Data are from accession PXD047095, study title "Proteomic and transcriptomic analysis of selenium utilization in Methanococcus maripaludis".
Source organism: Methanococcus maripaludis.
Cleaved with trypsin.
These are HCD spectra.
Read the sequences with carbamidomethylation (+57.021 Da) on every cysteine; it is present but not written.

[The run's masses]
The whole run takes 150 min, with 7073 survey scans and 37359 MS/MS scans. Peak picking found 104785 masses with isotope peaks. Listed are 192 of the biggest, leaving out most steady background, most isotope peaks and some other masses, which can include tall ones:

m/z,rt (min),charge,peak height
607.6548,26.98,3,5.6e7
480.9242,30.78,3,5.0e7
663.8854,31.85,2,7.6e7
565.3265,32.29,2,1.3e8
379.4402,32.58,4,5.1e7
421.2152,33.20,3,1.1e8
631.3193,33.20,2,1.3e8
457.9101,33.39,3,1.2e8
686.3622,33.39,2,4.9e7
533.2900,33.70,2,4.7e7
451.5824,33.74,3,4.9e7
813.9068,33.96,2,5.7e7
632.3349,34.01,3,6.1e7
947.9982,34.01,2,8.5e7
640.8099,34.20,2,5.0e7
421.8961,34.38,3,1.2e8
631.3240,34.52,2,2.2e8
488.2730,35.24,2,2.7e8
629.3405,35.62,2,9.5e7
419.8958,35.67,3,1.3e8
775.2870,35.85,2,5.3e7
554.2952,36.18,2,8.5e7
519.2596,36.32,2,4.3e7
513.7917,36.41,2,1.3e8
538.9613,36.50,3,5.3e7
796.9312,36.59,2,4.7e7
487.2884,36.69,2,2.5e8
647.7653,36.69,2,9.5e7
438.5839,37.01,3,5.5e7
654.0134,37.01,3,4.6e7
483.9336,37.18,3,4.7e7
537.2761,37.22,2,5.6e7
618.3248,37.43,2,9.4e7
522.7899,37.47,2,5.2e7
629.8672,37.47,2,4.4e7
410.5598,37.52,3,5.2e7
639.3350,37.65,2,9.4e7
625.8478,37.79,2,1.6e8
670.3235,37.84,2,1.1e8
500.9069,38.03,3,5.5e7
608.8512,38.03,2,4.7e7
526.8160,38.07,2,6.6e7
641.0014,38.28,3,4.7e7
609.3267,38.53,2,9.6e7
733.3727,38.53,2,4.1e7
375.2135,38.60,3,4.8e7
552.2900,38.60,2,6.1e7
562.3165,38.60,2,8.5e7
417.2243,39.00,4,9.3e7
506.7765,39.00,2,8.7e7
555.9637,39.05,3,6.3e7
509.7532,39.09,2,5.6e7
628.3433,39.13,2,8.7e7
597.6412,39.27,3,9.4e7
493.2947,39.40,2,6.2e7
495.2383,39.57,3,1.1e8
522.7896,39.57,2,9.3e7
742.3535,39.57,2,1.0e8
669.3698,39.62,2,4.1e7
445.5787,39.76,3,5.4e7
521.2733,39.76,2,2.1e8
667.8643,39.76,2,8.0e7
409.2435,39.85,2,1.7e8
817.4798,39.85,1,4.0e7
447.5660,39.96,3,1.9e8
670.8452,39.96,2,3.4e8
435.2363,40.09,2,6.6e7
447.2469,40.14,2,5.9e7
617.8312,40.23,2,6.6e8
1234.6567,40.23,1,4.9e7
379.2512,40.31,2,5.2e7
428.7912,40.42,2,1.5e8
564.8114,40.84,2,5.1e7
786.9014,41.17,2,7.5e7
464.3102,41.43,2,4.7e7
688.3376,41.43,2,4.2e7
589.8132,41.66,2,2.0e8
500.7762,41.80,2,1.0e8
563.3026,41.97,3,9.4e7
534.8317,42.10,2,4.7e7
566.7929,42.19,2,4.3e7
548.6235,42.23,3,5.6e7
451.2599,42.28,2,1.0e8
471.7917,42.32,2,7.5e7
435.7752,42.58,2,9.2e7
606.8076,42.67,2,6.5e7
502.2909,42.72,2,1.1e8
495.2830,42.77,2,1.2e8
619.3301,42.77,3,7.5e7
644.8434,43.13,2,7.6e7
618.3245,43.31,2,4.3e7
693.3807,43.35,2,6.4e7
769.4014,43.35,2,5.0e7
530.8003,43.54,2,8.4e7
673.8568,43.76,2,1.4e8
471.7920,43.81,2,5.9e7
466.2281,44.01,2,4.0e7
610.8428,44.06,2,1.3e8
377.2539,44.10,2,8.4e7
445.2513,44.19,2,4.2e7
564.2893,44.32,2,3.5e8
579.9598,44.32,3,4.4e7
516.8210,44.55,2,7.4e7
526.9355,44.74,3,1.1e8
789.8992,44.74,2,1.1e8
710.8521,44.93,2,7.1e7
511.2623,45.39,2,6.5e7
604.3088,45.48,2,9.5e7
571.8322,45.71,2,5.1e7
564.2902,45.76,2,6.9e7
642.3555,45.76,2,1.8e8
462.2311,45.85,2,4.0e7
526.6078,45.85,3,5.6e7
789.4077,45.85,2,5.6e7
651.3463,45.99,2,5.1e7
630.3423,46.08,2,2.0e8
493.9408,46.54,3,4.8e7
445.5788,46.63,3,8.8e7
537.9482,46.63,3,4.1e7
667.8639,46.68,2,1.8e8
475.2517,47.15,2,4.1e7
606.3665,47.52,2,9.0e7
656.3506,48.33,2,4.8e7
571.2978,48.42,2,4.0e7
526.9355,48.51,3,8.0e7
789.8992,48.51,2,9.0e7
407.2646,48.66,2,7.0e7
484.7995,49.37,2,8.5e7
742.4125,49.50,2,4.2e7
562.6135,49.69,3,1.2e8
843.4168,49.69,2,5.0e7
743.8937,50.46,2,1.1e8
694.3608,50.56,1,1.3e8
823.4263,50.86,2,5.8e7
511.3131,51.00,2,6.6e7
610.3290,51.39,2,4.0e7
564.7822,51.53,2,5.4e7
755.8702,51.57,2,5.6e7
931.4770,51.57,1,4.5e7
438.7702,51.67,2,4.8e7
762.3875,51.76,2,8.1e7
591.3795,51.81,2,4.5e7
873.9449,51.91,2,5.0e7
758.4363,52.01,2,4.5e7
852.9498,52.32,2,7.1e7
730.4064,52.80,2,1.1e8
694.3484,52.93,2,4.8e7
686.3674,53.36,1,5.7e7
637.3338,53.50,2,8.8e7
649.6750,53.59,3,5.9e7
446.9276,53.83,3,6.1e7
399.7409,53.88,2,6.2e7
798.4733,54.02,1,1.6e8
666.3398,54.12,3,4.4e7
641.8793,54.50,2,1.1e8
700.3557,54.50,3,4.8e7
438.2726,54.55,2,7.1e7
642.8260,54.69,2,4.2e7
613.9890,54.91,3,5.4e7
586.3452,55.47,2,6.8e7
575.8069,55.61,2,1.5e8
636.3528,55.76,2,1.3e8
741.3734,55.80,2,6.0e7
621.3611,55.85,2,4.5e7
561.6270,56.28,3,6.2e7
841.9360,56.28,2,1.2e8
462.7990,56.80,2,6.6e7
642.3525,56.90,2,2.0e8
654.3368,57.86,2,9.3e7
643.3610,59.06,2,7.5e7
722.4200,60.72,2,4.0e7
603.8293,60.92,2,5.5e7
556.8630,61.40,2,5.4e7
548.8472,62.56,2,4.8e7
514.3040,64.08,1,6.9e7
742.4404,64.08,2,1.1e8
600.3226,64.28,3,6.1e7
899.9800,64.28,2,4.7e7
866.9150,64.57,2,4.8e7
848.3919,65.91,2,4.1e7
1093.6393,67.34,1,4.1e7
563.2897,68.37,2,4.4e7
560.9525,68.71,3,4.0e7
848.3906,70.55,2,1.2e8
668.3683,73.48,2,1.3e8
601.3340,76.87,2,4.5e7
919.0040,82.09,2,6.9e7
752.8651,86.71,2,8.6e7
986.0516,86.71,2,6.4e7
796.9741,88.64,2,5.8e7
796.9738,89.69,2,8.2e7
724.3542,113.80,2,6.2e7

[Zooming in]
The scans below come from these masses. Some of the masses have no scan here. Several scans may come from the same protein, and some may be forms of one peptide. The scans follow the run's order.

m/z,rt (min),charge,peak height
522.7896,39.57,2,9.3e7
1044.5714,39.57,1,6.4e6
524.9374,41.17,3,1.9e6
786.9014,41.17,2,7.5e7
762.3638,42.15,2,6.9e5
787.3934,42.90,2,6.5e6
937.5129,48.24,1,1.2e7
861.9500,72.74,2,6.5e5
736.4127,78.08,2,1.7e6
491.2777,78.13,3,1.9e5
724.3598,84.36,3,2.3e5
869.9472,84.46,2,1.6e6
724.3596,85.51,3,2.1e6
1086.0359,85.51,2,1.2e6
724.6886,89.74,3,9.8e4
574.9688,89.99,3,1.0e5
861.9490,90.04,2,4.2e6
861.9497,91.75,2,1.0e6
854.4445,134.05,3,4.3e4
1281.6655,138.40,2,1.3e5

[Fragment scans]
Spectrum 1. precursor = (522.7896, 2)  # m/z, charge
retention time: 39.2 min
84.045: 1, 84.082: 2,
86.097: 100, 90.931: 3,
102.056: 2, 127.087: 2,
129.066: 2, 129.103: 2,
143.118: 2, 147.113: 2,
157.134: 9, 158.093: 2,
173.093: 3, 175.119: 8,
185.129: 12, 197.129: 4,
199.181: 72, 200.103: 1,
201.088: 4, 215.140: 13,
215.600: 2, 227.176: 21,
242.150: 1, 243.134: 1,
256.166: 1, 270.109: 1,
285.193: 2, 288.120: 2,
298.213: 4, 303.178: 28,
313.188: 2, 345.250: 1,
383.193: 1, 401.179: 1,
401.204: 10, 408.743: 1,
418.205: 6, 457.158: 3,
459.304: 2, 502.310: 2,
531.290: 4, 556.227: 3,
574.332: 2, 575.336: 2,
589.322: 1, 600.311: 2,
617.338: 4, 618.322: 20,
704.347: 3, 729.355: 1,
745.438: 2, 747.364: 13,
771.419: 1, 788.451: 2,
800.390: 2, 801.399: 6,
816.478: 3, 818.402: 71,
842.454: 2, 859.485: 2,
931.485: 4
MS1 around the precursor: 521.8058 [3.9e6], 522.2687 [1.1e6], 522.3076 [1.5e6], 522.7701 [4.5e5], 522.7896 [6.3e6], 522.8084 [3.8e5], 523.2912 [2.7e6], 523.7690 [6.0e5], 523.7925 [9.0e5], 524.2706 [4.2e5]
Explained peaks:
175.119  y1
303.178  y3
418.205  y4
531.290  y5
618.322  y6
747.364  y7
818.402  y8
931.485  y9
227.176  b2
298.213  b3
158.093  y1-NH3
401.179  y4-NH3
600.311  y6-H2O
729.355  y7-H2O
800.390  y8-H2O
199.181  a2
129.066  internal-GA
157.134  internal-IA-CO
173.093  internal-AE-CO
185.129  internal-IA
201.088  internal-AE
270.109  internal-AES-H2O
288.120  internal-AES
401.204  internal-IAES
84.045  immonium E-H2O
86.097  immonium L/I
102.056  immonium E
Best candidate: LIAESIDGAR (99%)

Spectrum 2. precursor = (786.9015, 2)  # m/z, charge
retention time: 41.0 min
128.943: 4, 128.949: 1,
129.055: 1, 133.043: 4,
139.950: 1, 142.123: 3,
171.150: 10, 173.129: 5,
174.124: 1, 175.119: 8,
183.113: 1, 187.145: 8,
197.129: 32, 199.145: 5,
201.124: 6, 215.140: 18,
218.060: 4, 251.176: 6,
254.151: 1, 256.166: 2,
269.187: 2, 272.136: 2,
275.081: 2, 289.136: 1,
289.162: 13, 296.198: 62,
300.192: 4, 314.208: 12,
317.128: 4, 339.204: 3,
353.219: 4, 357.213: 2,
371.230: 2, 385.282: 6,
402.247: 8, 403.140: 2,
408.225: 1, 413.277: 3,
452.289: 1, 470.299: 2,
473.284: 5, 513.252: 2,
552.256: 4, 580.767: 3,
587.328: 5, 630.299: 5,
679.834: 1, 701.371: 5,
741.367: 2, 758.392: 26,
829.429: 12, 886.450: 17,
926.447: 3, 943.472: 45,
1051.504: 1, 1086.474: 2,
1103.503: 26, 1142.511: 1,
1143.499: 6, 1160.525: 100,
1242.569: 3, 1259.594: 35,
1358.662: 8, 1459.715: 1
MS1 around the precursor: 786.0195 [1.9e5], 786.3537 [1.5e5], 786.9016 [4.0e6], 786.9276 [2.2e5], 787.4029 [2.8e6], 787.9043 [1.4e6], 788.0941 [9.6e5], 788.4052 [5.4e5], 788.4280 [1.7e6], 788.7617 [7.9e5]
Explained peaks:
175.119  y1
289.162  y2
402.247  y3
473.284  y4
587.328  y5
701.371  y6
758.392  y7
829.429  y8
886.450  y9
943.472  y10
1103.503  y11
552.256  y11(2+)
1160.525  y12
580.767  y12(2+)
1259.594  y13
630.299  y13(2+)
1358.662  y14
679.834  y14(2+)
1459.715  y15
215.140  b2
314.208  b3
413.277  b4
470.299  b5
272.136  y2-NH3
741.367  y7-NH3
926.447  y10-NH3
1086.474  y11-NH3
1143.499  y12-NH3
1242.569  y13-NH3
197.129  b2-H2O
296.198  b3-H2O
452.289  b5-H2O
187.145  a2
385.282  a4
171.150  internal-VV-CO
173.129  internal-TV-CO
183.113  internal-TV-H2O
199.145  internal-VV
201.124  internal-TV
218.060  internal-GC
256.166  internal-VVG
275.081  internal-GCG
300.192  internal-TVV
317.128  internal-VGC
357.213  internal-TVVG
133.043  immonium C(cam)
Best candidate: ITVVGCGGAGNNAINR (99%)

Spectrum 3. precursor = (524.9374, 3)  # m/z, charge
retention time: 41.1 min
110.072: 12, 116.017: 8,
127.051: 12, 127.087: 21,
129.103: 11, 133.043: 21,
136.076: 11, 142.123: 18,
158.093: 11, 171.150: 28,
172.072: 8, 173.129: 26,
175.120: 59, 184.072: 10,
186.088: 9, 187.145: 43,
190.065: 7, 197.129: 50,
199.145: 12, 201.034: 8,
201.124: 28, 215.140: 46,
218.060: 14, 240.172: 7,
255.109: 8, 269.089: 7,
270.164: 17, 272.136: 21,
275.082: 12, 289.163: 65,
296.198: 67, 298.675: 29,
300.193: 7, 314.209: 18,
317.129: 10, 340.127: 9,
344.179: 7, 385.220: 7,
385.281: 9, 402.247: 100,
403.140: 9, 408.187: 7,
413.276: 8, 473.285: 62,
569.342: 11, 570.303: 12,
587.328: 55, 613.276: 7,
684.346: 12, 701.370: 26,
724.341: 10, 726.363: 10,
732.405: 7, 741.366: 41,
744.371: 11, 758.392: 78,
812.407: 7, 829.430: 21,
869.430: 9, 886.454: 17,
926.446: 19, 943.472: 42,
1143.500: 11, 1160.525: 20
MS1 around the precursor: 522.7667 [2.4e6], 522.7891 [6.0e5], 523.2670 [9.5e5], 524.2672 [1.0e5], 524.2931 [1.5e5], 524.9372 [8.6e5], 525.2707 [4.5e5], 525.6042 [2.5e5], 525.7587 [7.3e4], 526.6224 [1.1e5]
Same neutral mass as scan 2, at another charge and at about the same time. The peaks in common include scan 2's y4, y5, y6, y7, y8, y9, y10 and y12.
Explained peaks:
175.120  y1
289.163  y2
402.247  y3
473.285  y4
587.328  y5
701.370  y6
758.392  y7
829.430  y8
886.454  y9
943.472  y10
1160.525  y12
215.140  b2
314.209  b3
413.276  b4
744.371  b8
158.093  y1-NH3
272.136  y2-NH3
385.220  y3-NH3
570.303  y5-NH3
684.346  y6-NH3
741.366  y7-NH3
812.407  y8-NH3
869.430  y9-NH3
926.446  y10-NH3
1143.500  y12-NH3
197.129  b2-H2O
296.198  b3-H2O
726.363  b8-H2O
187.145  a2
385.281  a4
171.150  internal-VV-CO
172.072  internal-GN
173.129  internal-TV-CO
186.088  internal-NA
190.065  internal-GC-CO
199.145  internal-VV
201.124  internal-TV
218.060  internal-GC
275.082  internal-GCG
300.193  internal-TVV
317.129  internal-VGC
133.043  immonium C(cam)
Best candidate: ITVVGCGGAGNNAINR (99%)

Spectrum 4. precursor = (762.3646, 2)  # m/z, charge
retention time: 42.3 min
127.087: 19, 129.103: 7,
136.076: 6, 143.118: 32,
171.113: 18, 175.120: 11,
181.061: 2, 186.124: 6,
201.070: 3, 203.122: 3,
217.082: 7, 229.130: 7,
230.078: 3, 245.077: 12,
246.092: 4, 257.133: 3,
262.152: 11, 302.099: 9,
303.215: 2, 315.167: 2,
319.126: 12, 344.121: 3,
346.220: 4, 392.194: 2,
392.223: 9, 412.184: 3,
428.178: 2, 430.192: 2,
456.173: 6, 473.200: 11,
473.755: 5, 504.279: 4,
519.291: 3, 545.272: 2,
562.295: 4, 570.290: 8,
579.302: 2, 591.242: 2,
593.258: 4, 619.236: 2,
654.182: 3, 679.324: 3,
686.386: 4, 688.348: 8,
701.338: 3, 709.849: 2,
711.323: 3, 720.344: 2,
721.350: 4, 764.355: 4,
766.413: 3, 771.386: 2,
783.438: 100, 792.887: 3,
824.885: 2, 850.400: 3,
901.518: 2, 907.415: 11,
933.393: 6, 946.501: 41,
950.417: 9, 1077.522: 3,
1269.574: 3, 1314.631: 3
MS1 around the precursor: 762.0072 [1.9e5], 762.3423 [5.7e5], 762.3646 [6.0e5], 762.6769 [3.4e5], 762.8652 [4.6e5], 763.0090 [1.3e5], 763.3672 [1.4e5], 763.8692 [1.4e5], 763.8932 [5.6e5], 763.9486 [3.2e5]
Explained peaks:
175.120  y1
303.215  y2
519.291  y4
721.350  y6
850.400  y7
907.415  y8
1077.522  y10
Best candidate: IAMMGIGESDSEKR (80%)

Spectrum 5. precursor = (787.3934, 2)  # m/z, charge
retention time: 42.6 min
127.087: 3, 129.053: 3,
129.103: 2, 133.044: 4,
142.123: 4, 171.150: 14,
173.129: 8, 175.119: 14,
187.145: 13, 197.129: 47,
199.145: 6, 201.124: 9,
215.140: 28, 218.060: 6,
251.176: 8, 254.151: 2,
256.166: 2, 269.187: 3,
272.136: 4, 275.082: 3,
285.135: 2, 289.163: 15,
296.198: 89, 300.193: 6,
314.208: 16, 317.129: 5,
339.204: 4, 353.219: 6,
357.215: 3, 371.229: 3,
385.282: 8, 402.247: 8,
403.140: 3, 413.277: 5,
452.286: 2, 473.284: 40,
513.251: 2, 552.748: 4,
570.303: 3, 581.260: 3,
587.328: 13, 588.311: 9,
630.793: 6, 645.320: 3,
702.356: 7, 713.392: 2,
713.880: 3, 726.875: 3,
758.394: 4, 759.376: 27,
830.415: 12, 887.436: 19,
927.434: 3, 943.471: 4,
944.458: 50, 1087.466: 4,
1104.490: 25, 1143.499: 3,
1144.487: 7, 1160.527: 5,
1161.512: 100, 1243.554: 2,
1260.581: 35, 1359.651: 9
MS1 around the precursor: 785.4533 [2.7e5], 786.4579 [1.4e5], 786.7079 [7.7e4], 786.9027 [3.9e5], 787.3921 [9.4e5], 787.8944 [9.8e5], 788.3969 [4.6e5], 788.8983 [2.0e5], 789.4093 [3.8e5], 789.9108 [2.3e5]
Relative to scan 3, the neutral mass is about 0.98 Da heavier. Shared peaks include that scan's b2, b3, b4, y1, y2, y3, y4 and y5. Shifted by that mass: scan 3's y6 to 702.356, y7 to 759.376, y8 to 830.415, y9 to 887.436, y10 to 944.458.
Explained peaks:
175.119  y1
289.163  y2
402.247  y3
473.284  y4
587.328  y5
702.356  y6
759.376  y7
830.415  y8
887.436  y9
944.458  y10
1104.490  y11
552.748  y11(2+)
1161.512  y12
581.260  y12(2+)
1260.581  y13
630.793  y13(2+)
1359.651  y14
215.140  b2
314.208  b3
413.277  b4
272.136  y2-NH3
570.303  y5-NH3
927.434  y10-NH3
1087.466  y11-NH3
1144.487  y12-NH3
1243.554  y13-NH3
197.129  b2-H2O
296.198  b3-H2O
452.286  b5-H2O
187.145  a2
385.282  a4
171.150  internal-VV-CO
173.129  internal-TV-CO
199.145  internal-VV
201.124  internal-TV
218.060  internal-GC
256.166  internal-VVG
275.082  internal-GCG
300.193  internal-TVV
317.129  internal-VGC
357.215  internal-TVVG
133.044  immonium C(cam)
Best candidate: ITVVGCGGAGN(+0.98)NAINR (55%) / ITVVGCGGAGNN(+0.98)AINR (45%)
The fragments leave the site open.

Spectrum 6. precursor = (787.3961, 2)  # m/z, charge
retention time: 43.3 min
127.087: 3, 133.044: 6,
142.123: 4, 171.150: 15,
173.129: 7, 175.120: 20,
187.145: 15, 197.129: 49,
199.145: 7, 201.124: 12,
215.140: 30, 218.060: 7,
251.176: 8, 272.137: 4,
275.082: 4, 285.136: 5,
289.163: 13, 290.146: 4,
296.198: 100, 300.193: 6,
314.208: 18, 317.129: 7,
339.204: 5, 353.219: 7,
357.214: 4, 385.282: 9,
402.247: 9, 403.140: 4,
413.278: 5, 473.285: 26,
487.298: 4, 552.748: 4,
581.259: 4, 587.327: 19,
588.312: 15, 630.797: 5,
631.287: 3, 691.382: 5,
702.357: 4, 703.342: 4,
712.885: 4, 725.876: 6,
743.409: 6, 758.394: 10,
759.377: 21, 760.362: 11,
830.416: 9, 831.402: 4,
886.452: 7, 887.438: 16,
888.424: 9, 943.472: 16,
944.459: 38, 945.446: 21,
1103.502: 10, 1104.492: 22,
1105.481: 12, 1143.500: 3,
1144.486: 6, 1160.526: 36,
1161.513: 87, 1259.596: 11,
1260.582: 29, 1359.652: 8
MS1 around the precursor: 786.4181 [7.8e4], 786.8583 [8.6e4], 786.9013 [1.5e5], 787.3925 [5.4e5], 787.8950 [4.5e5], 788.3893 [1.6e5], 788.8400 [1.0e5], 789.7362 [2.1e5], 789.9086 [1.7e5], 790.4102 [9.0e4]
Relative to scan 3, this peptide measures about 0.99 Da heavier. Recurring here: scan 3's b2, b3, b4, y1, y2, y3, y4 and y5. Moved by the same mass: that scan's y6 to 702.357, y7 to 759.377, y8 to 830.416, y9 to 887.438, y10 to 944.459.
Explained peaks:
175.120  y1
289.163  y2
402.247  y3
473.285  y4
587.327  y5
702.357  y6
759.377  y7
830.416  y8
887.438  y9
944.459  y10
1104.492  y11
552.748  y11(2+)
1161.513  y12
581.259  y12(2+)
1260.582  y13
630.797  y13(2+)
1359.652  y14
215.140  b2
314.208  b3
413.278  b4
272.137  y2-NH3
1144.486  y12-NH3
197.129  b2-H2O
296.198  b3-H2O
187.145  a2
385.282  a4
171.150  internal-VV-CO
173.129  internal-TV-CO
199.145  internal-VV
201.124  internal-TV
218.060  internal-GC
275.082  internal-GCG
300.193  internal-TVV
317.129  internal-VGC
357.214  internal-TVVG
133.044  immonium C(cam)
Best candidate: ITVVGCGGAGN(+0.98)NAINR (50%) / ITVVGCGGAGNN(+0.98)AINR (50%)
The fragments leave the site open.

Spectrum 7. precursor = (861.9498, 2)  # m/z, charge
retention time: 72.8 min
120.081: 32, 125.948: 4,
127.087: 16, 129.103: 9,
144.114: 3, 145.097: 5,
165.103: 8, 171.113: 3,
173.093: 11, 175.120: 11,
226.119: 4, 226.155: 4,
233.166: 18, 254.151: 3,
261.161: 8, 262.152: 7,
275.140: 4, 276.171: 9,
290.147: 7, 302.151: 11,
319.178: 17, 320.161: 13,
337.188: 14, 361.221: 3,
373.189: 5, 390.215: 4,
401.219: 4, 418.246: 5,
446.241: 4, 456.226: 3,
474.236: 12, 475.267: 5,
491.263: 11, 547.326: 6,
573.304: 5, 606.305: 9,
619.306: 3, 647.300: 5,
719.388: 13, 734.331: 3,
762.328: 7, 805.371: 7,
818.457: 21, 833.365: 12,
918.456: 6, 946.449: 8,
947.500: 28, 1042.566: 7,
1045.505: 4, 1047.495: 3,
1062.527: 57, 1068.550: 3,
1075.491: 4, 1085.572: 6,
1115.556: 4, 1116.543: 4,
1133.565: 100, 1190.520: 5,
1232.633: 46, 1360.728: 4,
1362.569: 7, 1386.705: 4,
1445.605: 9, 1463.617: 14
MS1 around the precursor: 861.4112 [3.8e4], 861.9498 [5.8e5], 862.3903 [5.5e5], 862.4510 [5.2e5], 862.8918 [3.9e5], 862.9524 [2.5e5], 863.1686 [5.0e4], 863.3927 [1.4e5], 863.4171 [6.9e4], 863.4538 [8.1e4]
Explained peaks:
175.120  y1
361.221  y3
475.267  y4
606.305  y5
719.388  y6
818.457  y7
947.500  y8
1062.527  y9
1133.565  y10
1232.633  y11
173.093  b2
320.161  b3
491.263  b4
401.219  y7-NH3(2+)
1045.505  y9-NH3
1115.556  y10-H2O
1116.543  y10-NH3
1386.705  y12-NH3
302.151  b3-H2O
474.236  b4-NH3
573.304  b5-NH3
145.097  a2
171.113  internal-VA
319.178  internal-FK(+43.01)
390.215  internal-AFK(+43.01)
418.246  internal-FK(+43.01)V
120.081  immonium F
Best candidate: TAFK(+43.01)VADEVLMNSVR (90%)

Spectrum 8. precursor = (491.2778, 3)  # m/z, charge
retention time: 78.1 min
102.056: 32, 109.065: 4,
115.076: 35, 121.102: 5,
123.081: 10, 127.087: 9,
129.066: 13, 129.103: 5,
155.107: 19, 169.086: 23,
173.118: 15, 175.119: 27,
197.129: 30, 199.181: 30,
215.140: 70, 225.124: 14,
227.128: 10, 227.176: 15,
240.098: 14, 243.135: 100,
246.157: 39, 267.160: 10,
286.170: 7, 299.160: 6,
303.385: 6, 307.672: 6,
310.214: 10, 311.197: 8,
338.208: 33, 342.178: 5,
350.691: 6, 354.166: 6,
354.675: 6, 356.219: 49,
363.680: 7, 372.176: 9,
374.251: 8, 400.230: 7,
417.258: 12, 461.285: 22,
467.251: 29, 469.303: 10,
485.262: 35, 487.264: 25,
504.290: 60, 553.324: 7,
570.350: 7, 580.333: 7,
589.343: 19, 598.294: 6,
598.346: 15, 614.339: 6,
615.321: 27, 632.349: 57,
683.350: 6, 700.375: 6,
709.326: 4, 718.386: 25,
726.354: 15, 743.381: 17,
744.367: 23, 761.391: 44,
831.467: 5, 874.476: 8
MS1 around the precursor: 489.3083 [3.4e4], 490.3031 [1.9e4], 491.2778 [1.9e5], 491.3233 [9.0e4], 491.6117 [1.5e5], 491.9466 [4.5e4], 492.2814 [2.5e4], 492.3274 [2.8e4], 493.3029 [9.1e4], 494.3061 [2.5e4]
Explained peaks:
175.119  y1
246.157  y2
417.258  y3
504.290  y4
632.349  y5
761.391  y6
874.476  y7
243.135  b2
356.219  b3
485.262  b4
598.346  b5
400.230  y3-NH3
487.264  y4-NH3
614.339  y5-H2O
615.321  y5-NH3
307.672  y5-H2O(2+)
743.381  y6-H2O
744.367  y6-NH3
225.124  b2-H2O
338.208  b3-H2O
467.251  b4-H2O
580.333  b5-H2O
102.056  a1
215.140  a2
570.350  a5
199.181  internal-LL-CO
227.176  internal-LL
469.303  internal-LLEL
Best candidate: ELLELIEQSK(+43.01)AR (90%)

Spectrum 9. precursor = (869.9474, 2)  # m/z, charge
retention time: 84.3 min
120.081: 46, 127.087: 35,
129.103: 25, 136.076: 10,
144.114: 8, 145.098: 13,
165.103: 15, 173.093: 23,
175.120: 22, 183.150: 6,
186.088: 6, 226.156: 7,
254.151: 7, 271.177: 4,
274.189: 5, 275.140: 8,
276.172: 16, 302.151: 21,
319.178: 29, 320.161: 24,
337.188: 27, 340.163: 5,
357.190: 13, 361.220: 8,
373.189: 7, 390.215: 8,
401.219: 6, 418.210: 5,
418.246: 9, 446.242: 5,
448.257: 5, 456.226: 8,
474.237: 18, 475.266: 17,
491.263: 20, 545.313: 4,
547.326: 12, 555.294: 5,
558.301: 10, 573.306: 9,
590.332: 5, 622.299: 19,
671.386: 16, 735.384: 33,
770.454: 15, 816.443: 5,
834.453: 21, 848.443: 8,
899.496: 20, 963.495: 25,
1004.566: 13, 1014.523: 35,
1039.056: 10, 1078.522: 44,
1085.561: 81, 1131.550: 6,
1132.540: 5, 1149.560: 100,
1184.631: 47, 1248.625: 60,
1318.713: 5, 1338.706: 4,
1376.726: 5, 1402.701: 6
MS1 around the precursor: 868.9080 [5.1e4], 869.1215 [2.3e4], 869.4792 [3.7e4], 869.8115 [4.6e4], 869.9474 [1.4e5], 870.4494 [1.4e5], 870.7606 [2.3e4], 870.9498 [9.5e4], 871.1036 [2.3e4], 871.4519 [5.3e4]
Relative to scan 7, the neutral mass is about 16.00 Da heavier. Recurring here: scan 7's b2, b3, b4, y1, y3 and y4. Shifted by that mass: that scan's y5 to 622.299, y6 to 735.384, y7 to 834.453, y8 to 963.495, y9 to 1078.522.
Explained peaks:
175.120  y1
274.189  y2
361.220  y3
475.266  y4
622.299  y5
735.384  y6
834.453  y7
963.495  y8
1078.522  y9
1149.560  y10
1248.625  y11
173.093  b2
320.161  b3
491.263  b4
590.332  b5
558.301  y5-CH4SO
671.386  y6-CH4SO
770.454  y7-CH4SO
816.443  y7-H2O
899.496  y8-CH4SO
1014.523  y9-CH4SO
1085.561  y10-CH4SO
1131.550  y10-H2O
1132.540  y10-NH3
1184.631  y11-CH4SO
1402.701  y12-NH3
302.151  b3-H2O
474.237  b4-NH3
573.306  b5-NH3
145.098  a2
271.177  internal-K(+43.01)V
319.178  internal-FK(+43.01)
390.215  internal-AFK(+43.01)
418.246  internal-FK(+43.01)V
120.081  immonium F
Best candidate: TAFK(+43.01)VADEVLM(+15.99)NSVR (90%)

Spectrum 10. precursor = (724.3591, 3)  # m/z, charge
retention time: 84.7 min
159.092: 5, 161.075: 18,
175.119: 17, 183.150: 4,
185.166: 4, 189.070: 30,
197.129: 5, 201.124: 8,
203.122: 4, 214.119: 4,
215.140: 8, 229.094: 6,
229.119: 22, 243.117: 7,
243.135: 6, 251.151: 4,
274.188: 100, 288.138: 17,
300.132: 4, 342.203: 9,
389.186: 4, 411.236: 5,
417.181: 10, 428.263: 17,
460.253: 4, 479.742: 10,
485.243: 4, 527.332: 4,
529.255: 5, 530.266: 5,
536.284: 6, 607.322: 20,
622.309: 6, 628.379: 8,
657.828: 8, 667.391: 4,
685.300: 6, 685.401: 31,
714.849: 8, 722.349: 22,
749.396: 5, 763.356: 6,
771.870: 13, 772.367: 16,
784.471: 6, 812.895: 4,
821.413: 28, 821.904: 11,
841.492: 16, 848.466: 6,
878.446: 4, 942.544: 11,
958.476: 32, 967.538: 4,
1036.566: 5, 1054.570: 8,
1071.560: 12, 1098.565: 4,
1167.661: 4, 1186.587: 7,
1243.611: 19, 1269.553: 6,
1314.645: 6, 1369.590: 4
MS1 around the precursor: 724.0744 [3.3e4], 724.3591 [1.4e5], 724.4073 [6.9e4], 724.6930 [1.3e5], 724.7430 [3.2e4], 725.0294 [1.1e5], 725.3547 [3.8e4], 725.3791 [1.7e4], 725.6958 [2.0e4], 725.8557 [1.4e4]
Explained peaks:
175.119  y1
274.188  y2
460.253  y4
607.322  y5
722.349  y6
821.413  y7
958.476  y8
479.742  y8(2+)
1071.560  y9
536.284  y9(2+)
1186.587  y10
1243.611  y11
622.309  y11(2+)
1314.645  y12
657.828  y12(2+)
714.849  y13(2+)
771.870  y14(2+)
189.070  b2
288.138  b3
417.181  b4
530.266  b5
763.356  y14-NH3(2+)
812.895  y15-NH3(2+)
161.075  a2
389.186  a4
201.124  internal-VE-CO
214.119  internal-VN
215.140  internal-EL-CO
229.094  internal-NN
229.119  internal-VE
243.135  internal-EL
251.151  internal-IH
300.132  internal-NNA
342.203  internal-VEL
772.367  y14(2+) 13C
Best candidate: GMVELVNNAGDIHVDFADVR (99%)

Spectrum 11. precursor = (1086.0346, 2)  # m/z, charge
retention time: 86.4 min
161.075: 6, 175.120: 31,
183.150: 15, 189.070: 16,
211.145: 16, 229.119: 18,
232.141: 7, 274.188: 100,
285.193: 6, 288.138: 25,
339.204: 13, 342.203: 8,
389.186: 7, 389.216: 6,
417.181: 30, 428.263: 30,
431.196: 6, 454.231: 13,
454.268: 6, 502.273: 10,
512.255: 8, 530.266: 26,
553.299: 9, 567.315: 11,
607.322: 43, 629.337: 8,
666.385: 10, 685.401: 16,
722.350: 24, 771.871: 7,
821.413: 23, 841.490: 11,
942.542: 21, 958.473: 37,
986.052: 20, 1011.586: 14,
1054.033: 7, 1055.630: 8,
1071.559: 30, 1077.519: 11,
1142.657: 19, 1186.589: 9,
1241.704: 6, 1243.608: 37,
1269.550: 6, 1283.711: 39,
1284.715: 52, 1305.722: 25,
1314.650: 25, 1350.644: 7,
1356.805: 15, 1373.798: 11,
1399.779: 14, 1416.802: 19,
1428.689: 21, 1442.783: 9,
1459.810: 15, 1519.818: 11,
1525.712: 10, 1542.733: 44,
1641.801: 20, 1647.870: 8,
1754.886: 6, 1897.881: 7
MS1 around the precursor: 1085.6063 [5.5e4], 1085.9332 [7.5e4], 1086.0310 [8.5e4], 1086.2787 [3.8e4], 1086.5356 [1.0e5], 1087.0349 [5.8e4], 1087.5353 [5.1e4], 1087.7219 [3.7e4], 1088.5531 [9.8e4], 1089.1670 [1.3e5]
The same neutral mass as scan 10, at another charge, but 2 min later. Recurring here: scan 10's y6, y7, y8, y9, y10, y11, y12 and y14(2+).
Explained peaks:
175.120  y1
274.188  y2
389.216  y3
607.322  y5
722.350  y6
821.413  y7
958.473  y8
1071.559  y9
1186.589  y10
1243.608  y11
1314.650  y12
1428.689  y13
1542.733  y14
771.871  y14(2+)
1641.801  y15
1754.886  y16
189.070  b2
288.138  b3
417.181  b4
530.266  b5
629.337  b6
1350.644  b13
1897.881  b18
1525.712  y14-NH3
512.255  b5-H2O
161.075  a2
389.186  a4
502.273  a5
1077.519  precursor-NH3(2+)
229.119  internal-VE
342.203  internal-VEL
Best candidate: GMVELVNNAGDIHVDFADVR (99%)

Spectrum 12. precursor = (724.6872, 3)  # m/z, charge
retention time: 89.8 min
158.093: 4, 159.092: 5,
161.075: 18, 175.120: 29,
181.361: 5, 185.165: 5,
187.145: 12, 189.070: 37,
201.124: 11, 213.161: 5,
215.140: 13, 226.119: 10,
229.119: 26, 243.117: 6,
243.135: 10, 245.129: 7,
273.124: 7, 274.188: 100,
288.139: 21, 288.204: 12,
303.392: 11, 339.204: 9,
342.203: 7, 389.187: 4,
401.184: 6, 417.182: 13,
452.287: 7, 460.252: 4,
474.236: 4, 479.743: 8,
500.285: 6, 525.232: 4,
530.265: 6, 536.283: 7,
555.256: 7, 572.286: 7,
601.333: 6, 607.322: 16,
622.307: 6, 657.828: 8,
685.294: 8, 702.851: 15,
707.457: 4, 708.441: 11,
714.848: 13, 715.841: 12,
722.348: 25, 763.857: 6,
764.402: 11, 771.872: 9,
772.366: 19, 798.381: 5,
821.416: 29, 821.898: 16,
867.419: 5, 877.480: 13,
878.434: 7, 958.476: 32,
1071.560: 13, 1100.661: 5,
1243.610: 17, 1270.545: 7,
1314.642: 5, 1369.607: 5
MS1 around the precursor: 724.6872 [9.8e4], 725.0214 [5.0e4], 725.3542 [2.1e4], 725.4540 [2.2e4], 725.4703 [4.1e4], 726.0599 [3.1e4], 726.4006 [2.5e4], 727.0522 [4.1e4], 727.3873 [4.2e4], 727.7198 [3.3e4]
Against scan 10, this peptide measures about 0.98 Da heavier. Recurring here: scan 10's y8(2+), y9, y9(2+), y11, y11(2+), y12, y12(2+) and y13(2+). Shifted by that mass, divided by the ion's charge: scan 10's y14(2+) to 772.366.
Explained peaks:
175.120  y1
274.188  y2
460.252  y4
607.322  y5
722.348  y6
821.416  y7
958.476  y8
479.743  y8(2+)
1071.560  y9
536.283  y9(2+)
1243.610  y11
622.307  y11(2+)
1314.642  y12
657.828  y12(2+)
714.848  y13(2+)
772.366  y14(2+)
821.898  y15(2+)
878.434  y16(2+)
189.070  b2
288.139  b3
417.182  b4
530.265  b5
158.093  y1-NH3
161.075  a2
389.187  a4
185.165  internal-LV-CO
201.124  internal-VE-CO
213.161  internal-LV
215.140  internal-EL-CO
229.119  internal-VE
243.135  internal-EL
342.203  internal-VEL
Best candidate: GMVELVN(+0.98)NAGDIHVDFADVR (90%) / GMVELVNN(+0.98)AGDIHVDFADVR (5%)
The fragments leave the site open.

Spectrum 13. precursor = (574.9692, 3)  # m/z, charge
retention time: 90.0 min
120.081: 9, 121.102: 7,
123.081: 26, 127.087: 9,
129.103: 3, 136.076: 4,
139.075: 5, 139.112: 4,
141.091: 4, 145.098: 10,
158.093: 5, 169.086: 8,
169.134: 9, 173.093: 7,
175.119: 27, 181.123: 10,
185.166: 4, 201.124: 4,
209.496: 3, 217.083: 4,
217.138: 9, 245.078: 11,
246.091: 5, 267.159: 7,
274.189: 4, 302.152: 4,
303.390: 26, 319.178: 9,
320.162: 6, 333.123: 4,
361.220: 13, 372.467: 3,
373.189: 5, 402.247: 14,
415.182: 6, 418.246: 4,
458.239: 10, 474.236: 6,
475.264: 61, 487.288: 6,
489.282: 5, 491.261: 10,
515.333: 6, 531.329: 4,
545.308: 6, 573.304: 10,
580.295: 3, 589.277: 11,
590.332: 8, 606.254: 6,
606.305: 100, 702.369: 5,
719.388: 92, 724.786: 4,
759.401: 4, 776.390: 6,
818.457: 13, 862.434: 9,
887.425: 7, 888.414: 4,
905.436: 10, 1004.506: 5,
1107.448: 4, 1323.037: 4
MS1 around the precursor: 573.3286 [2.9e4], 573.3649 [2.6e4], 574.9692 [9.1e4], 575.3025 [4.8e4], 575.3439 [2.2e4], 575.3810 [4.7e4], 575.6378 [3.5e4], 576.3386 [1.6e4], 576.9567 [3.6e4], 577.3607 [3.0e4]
Same neutral mass as scan 7, in a different charge state, but 17 min later. Recurring here: that scan's b3, b4, y1, y3, y4, y5, y6 and y7.
Explained peaks:
175.119  y1
274.189  y2
361.220  y3
475.264  y4
606.305  y5
719.388  y6
818.457  y7
702.369  y12(2+)
173.093  b2
320.162  b3
491.261  b4
590.332  b5
776.390  b7
905.436  b8
1004.506  b9
158.093  y1-NH3
458.239  y4-NH3
589.277  y5-NH3
302.152  b3-H2O
474.236  b4-NH3
573.304  b5-NH3
887.425  b8-H2O
888.414  b8-NH3
145.098  a2
217.083  internal-DE-CO
245.078  internal-DE
246.091  internal-MN
319.178  internal-FK(+43.01)
333.123  internal-MNS
415.182  internal-VADE
418.246  internal-FK(+43.01)V
489.282  internal-AFK(+43.01)V
120.081  immonium F
Best candidate: TAFK(+43.01)VADEVLMNSVR (90%)

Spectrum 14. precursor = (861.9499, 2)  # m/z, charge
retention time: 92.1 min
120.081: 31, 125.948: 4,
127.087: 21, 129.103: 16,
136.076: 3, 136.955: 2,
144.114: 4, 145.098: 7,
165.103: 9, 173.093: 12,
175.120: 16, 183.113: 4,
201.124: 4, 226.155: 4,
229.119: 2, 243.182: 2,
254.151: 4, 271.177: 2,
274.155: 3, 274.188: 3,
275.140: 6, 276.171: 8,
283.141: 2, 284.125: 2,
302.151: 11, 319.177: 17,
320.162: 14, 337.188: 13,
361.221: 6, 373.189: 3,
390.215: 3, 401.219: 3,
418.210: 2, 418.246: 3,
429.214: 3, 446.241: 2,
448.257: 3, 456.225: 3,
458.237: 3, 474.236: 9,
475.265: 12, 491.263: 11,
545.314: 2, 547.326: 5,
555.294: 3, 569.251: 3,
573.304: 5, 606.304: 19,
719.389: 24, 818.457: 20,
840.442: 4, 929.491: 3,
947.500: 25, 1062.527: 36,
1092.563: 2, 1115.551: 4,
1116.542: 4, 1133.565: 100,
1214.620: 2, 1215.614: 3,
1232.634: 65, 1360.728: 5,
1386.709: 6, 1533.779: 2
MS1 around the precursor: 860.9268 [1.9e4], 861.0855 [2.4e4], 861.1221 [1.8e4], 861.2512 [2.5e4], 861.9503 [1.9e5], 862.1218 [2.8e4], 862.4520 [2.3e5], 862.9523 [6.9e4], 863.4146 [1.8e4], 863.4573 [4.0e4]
Same precursor as scan 7, but 19 min later. Recurring here: scan 7's y4, y5, y6, y7, y8, y9, y10 and y11.
Explained peaks:
175.120  y1
274.188  y2
361.221  y3
475.265  y4
606.304  y5
719.389  y6
818.457  y7
947.500  y8
1062.527  y9
1133.565  y10
1232.634  y11
173.093  b2
320.162  b3
491.263  b4
458.237  y4-NH3
401.219  y7-NH3(2+)
929.491  y8-H2O
1115.551  y10-H2O
1116.542  y10-NH3
1214.620  y11-H2O
1215.614  y11-NH3
1386.709  y12-NH3
1533.779  y13-NH3
302.151  b3-H2O
474.236  b4-NH3
573.304  b5-NH3
145.098  a2
201.124  internal-EV-CO
229.119  internal-EV
243.182  internal-K(+43.01)V-CO
271.177  internal-K(+43.01)V
319.177  internal-FK(+43.01)
390.215  internal-AFK(+43.01)
418.246  internal-FK(+43.01)V
120.081  immonium F
Best candidate: TAFK(+43.01)VADEVLMNSVR (90%)

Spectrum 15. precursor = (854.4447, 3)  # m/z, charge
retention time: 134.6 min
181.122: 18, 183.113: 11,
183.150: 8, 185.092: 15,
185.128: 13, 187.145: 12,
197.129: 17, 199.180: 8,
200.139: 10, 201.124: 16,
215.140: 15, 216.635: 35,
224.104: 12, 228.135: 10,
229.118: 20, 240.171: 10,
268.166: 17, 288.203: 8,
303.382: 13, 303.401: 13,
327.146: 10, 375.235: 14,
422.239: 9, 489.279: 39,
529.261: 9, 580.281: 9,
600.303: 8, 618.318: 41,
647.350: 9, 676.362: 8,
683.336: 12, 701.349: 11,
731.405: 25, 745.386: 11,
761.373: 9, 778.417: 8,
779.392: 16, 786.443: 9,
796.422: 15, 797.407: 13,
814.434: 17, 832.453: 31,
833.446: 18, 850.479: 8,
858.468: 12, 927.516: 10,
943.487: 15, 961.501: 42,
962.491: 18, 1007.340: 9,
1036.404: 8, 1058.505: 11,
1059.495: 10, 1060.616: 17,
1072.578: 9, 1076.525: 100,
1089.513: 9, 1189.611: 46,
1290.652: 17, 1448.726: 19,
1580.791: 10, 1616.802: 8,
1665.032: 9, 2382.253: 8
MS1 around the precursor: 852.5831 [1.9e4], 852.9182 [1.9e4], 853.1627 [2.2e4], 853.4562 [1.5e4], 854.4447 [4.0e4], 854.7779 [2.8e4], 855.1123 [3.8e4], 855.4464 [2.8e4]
Explained peaks:
288.203  y2
375.235  y3
489.279  y4
618.318  y5
731.405  y6
832.453  y7
961.501  y8
1076.525  y9
1189.611  y10
1290.652  y11
1448.726  y13
229.118  b2
529.261  b4
600.303  b5
701.349  b6
814.434  b7
927.516  b8
943.487  y8-H2O
1058.505  y9-H2O
1059.495  y9-NH3
1616.802  y14-H2O
683.336  b6-H2O
796.422  b7-H2O
797.407  b7-NH3
201.124  a2
187.145  internal-TI-CO
197.129  internal-TI-H2O
215.140  internal-TI
Best candidate: LDEK(+43.01)ATIIWGTTIDETLENSLR (90%)

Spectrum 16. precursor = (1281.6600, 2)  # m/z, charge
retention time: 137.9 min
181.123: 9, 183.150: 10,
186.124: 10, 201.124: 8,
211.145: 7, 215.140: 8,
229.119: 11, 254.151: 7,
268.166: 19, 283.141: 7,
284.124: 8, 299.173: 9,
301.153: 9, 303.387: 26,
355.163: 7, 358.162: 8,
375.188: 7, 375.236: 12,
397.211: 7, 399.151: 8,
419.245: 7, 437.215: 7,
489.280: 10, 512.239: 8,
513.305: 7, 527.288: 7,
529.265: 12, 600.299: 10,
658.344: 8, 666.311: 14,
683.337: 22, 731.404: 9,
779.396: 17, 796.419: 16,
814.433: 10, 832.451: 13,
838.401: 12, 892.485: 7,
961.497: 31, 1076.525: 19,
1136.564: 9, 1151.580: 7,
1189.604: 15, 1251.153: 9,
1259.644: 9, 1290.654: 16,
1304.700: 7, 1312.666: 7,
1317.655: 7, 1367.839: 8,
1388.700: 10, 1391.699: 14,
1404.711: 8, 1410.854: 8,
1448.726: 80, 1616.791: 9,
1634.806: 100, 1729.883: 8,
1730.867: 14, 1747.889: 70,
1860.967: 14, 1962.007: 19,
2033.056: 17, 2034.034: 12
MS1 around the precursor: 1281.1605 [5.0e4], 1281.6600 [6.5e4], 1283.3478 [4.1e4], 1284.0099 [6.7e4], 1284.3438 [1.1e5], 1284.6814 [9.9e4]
Explained peaks: none
Best candidate: no reliable match

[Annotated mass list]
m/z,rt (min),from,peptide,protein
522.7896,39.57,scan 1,LIAESIDGAR,Cell division protein FtsZ (A0A2L1CBN5)
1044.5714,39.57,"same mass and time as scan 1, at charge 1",LIAESIDGAR,Cell division protein FtsZ (A0A2L1CBN5)
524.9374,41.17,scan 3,ITVVGCGGAGNNAINR,Cell division protein FtsZ (A0A2L1CBN5)
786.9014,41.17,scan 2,ITVVGCGGAGNNAINR,Cell division protein FtsZ (A0A2L1CBN5)
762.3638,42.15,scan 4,IAMMGIGESDSEKR (uncertain),"Cell division protein FtsZ (A0A2L1CBN5), if the peptide is right"
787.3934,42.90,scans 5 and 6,ITVVGCGGAGN(+0.98)NAINR (site uncertain),Cell division protein FtsZ (A0A2L1CBN5)
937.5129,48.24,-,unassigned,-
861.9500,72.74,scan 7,TAFK(+43.01)VADEVLMNSVR,Cell division protein FtsZ (A0A2L1CBN5)
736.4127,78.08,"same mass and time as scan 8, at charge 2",ELLELIEQSK(+43.01)AR,Cell division protein FtsZ (A0A2L1CBN5)
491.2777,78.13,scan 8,ELLELIEQSK(+43.01)AR,Cell division protein FtsZ (A0A2L1CBN5)
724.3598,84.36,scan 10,GMVELVNNAGDIHVDFADVR,Cell division protein FtsZ (A0A2L1CBN5)
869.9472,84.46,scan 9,TAFK(+43.01)VADEVLM(+15.99)NSVR,Cell division protein FtsZ (A0A2L1CBN5)
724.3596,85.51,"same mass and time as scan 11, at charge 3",GMVELVNNAGDIHVDFADVR,Cell division protein FtsZ (A0A2L1CBN5)
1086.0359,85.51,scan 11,GMVELVNNAGDIHVDFADVR,Cell division protein FtsZ (A0A2L1CBN5)
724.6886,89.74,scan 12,GMVELVN(+0.98)NAGDIHVDFADVR (site uncertain),Cell division protein FtsZ (A0A2L1CBN5)
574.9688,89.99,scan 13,TAFK(+43.01)VADEVLMNSVR,Cell division protein FtsZ (A0A2L1CBN5)
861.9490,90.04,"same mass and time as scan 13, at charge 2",TAFK(+43.01)VADEVLMNSVR,Cell division protein FtsZ (A0A2L1CBN5)
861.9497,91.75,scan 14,TAFK(+43.01)VADEVLMNSVR,Cell division protein FtsZ (A0A2L1CBN5)
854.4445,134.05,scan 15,LDEK(+43.01)ATIIWGTTIDETLENSLR,Cell division protein FtsZ (A0A2L1CBN5)
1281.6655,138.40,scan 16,unassigned,-

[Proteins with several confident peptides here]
- Scans 1, 2, 3, 5, 6, 7, 8, 9, 10, 11, 12, 13, 14 and 15: 6 peptides of Cell division protein FtsZ (ftsZ_2, A0A2L1CBN5). These scans cover residues 26-63, 204-238 and 309-330 of its 360 residues. Scan 4 may belong here too.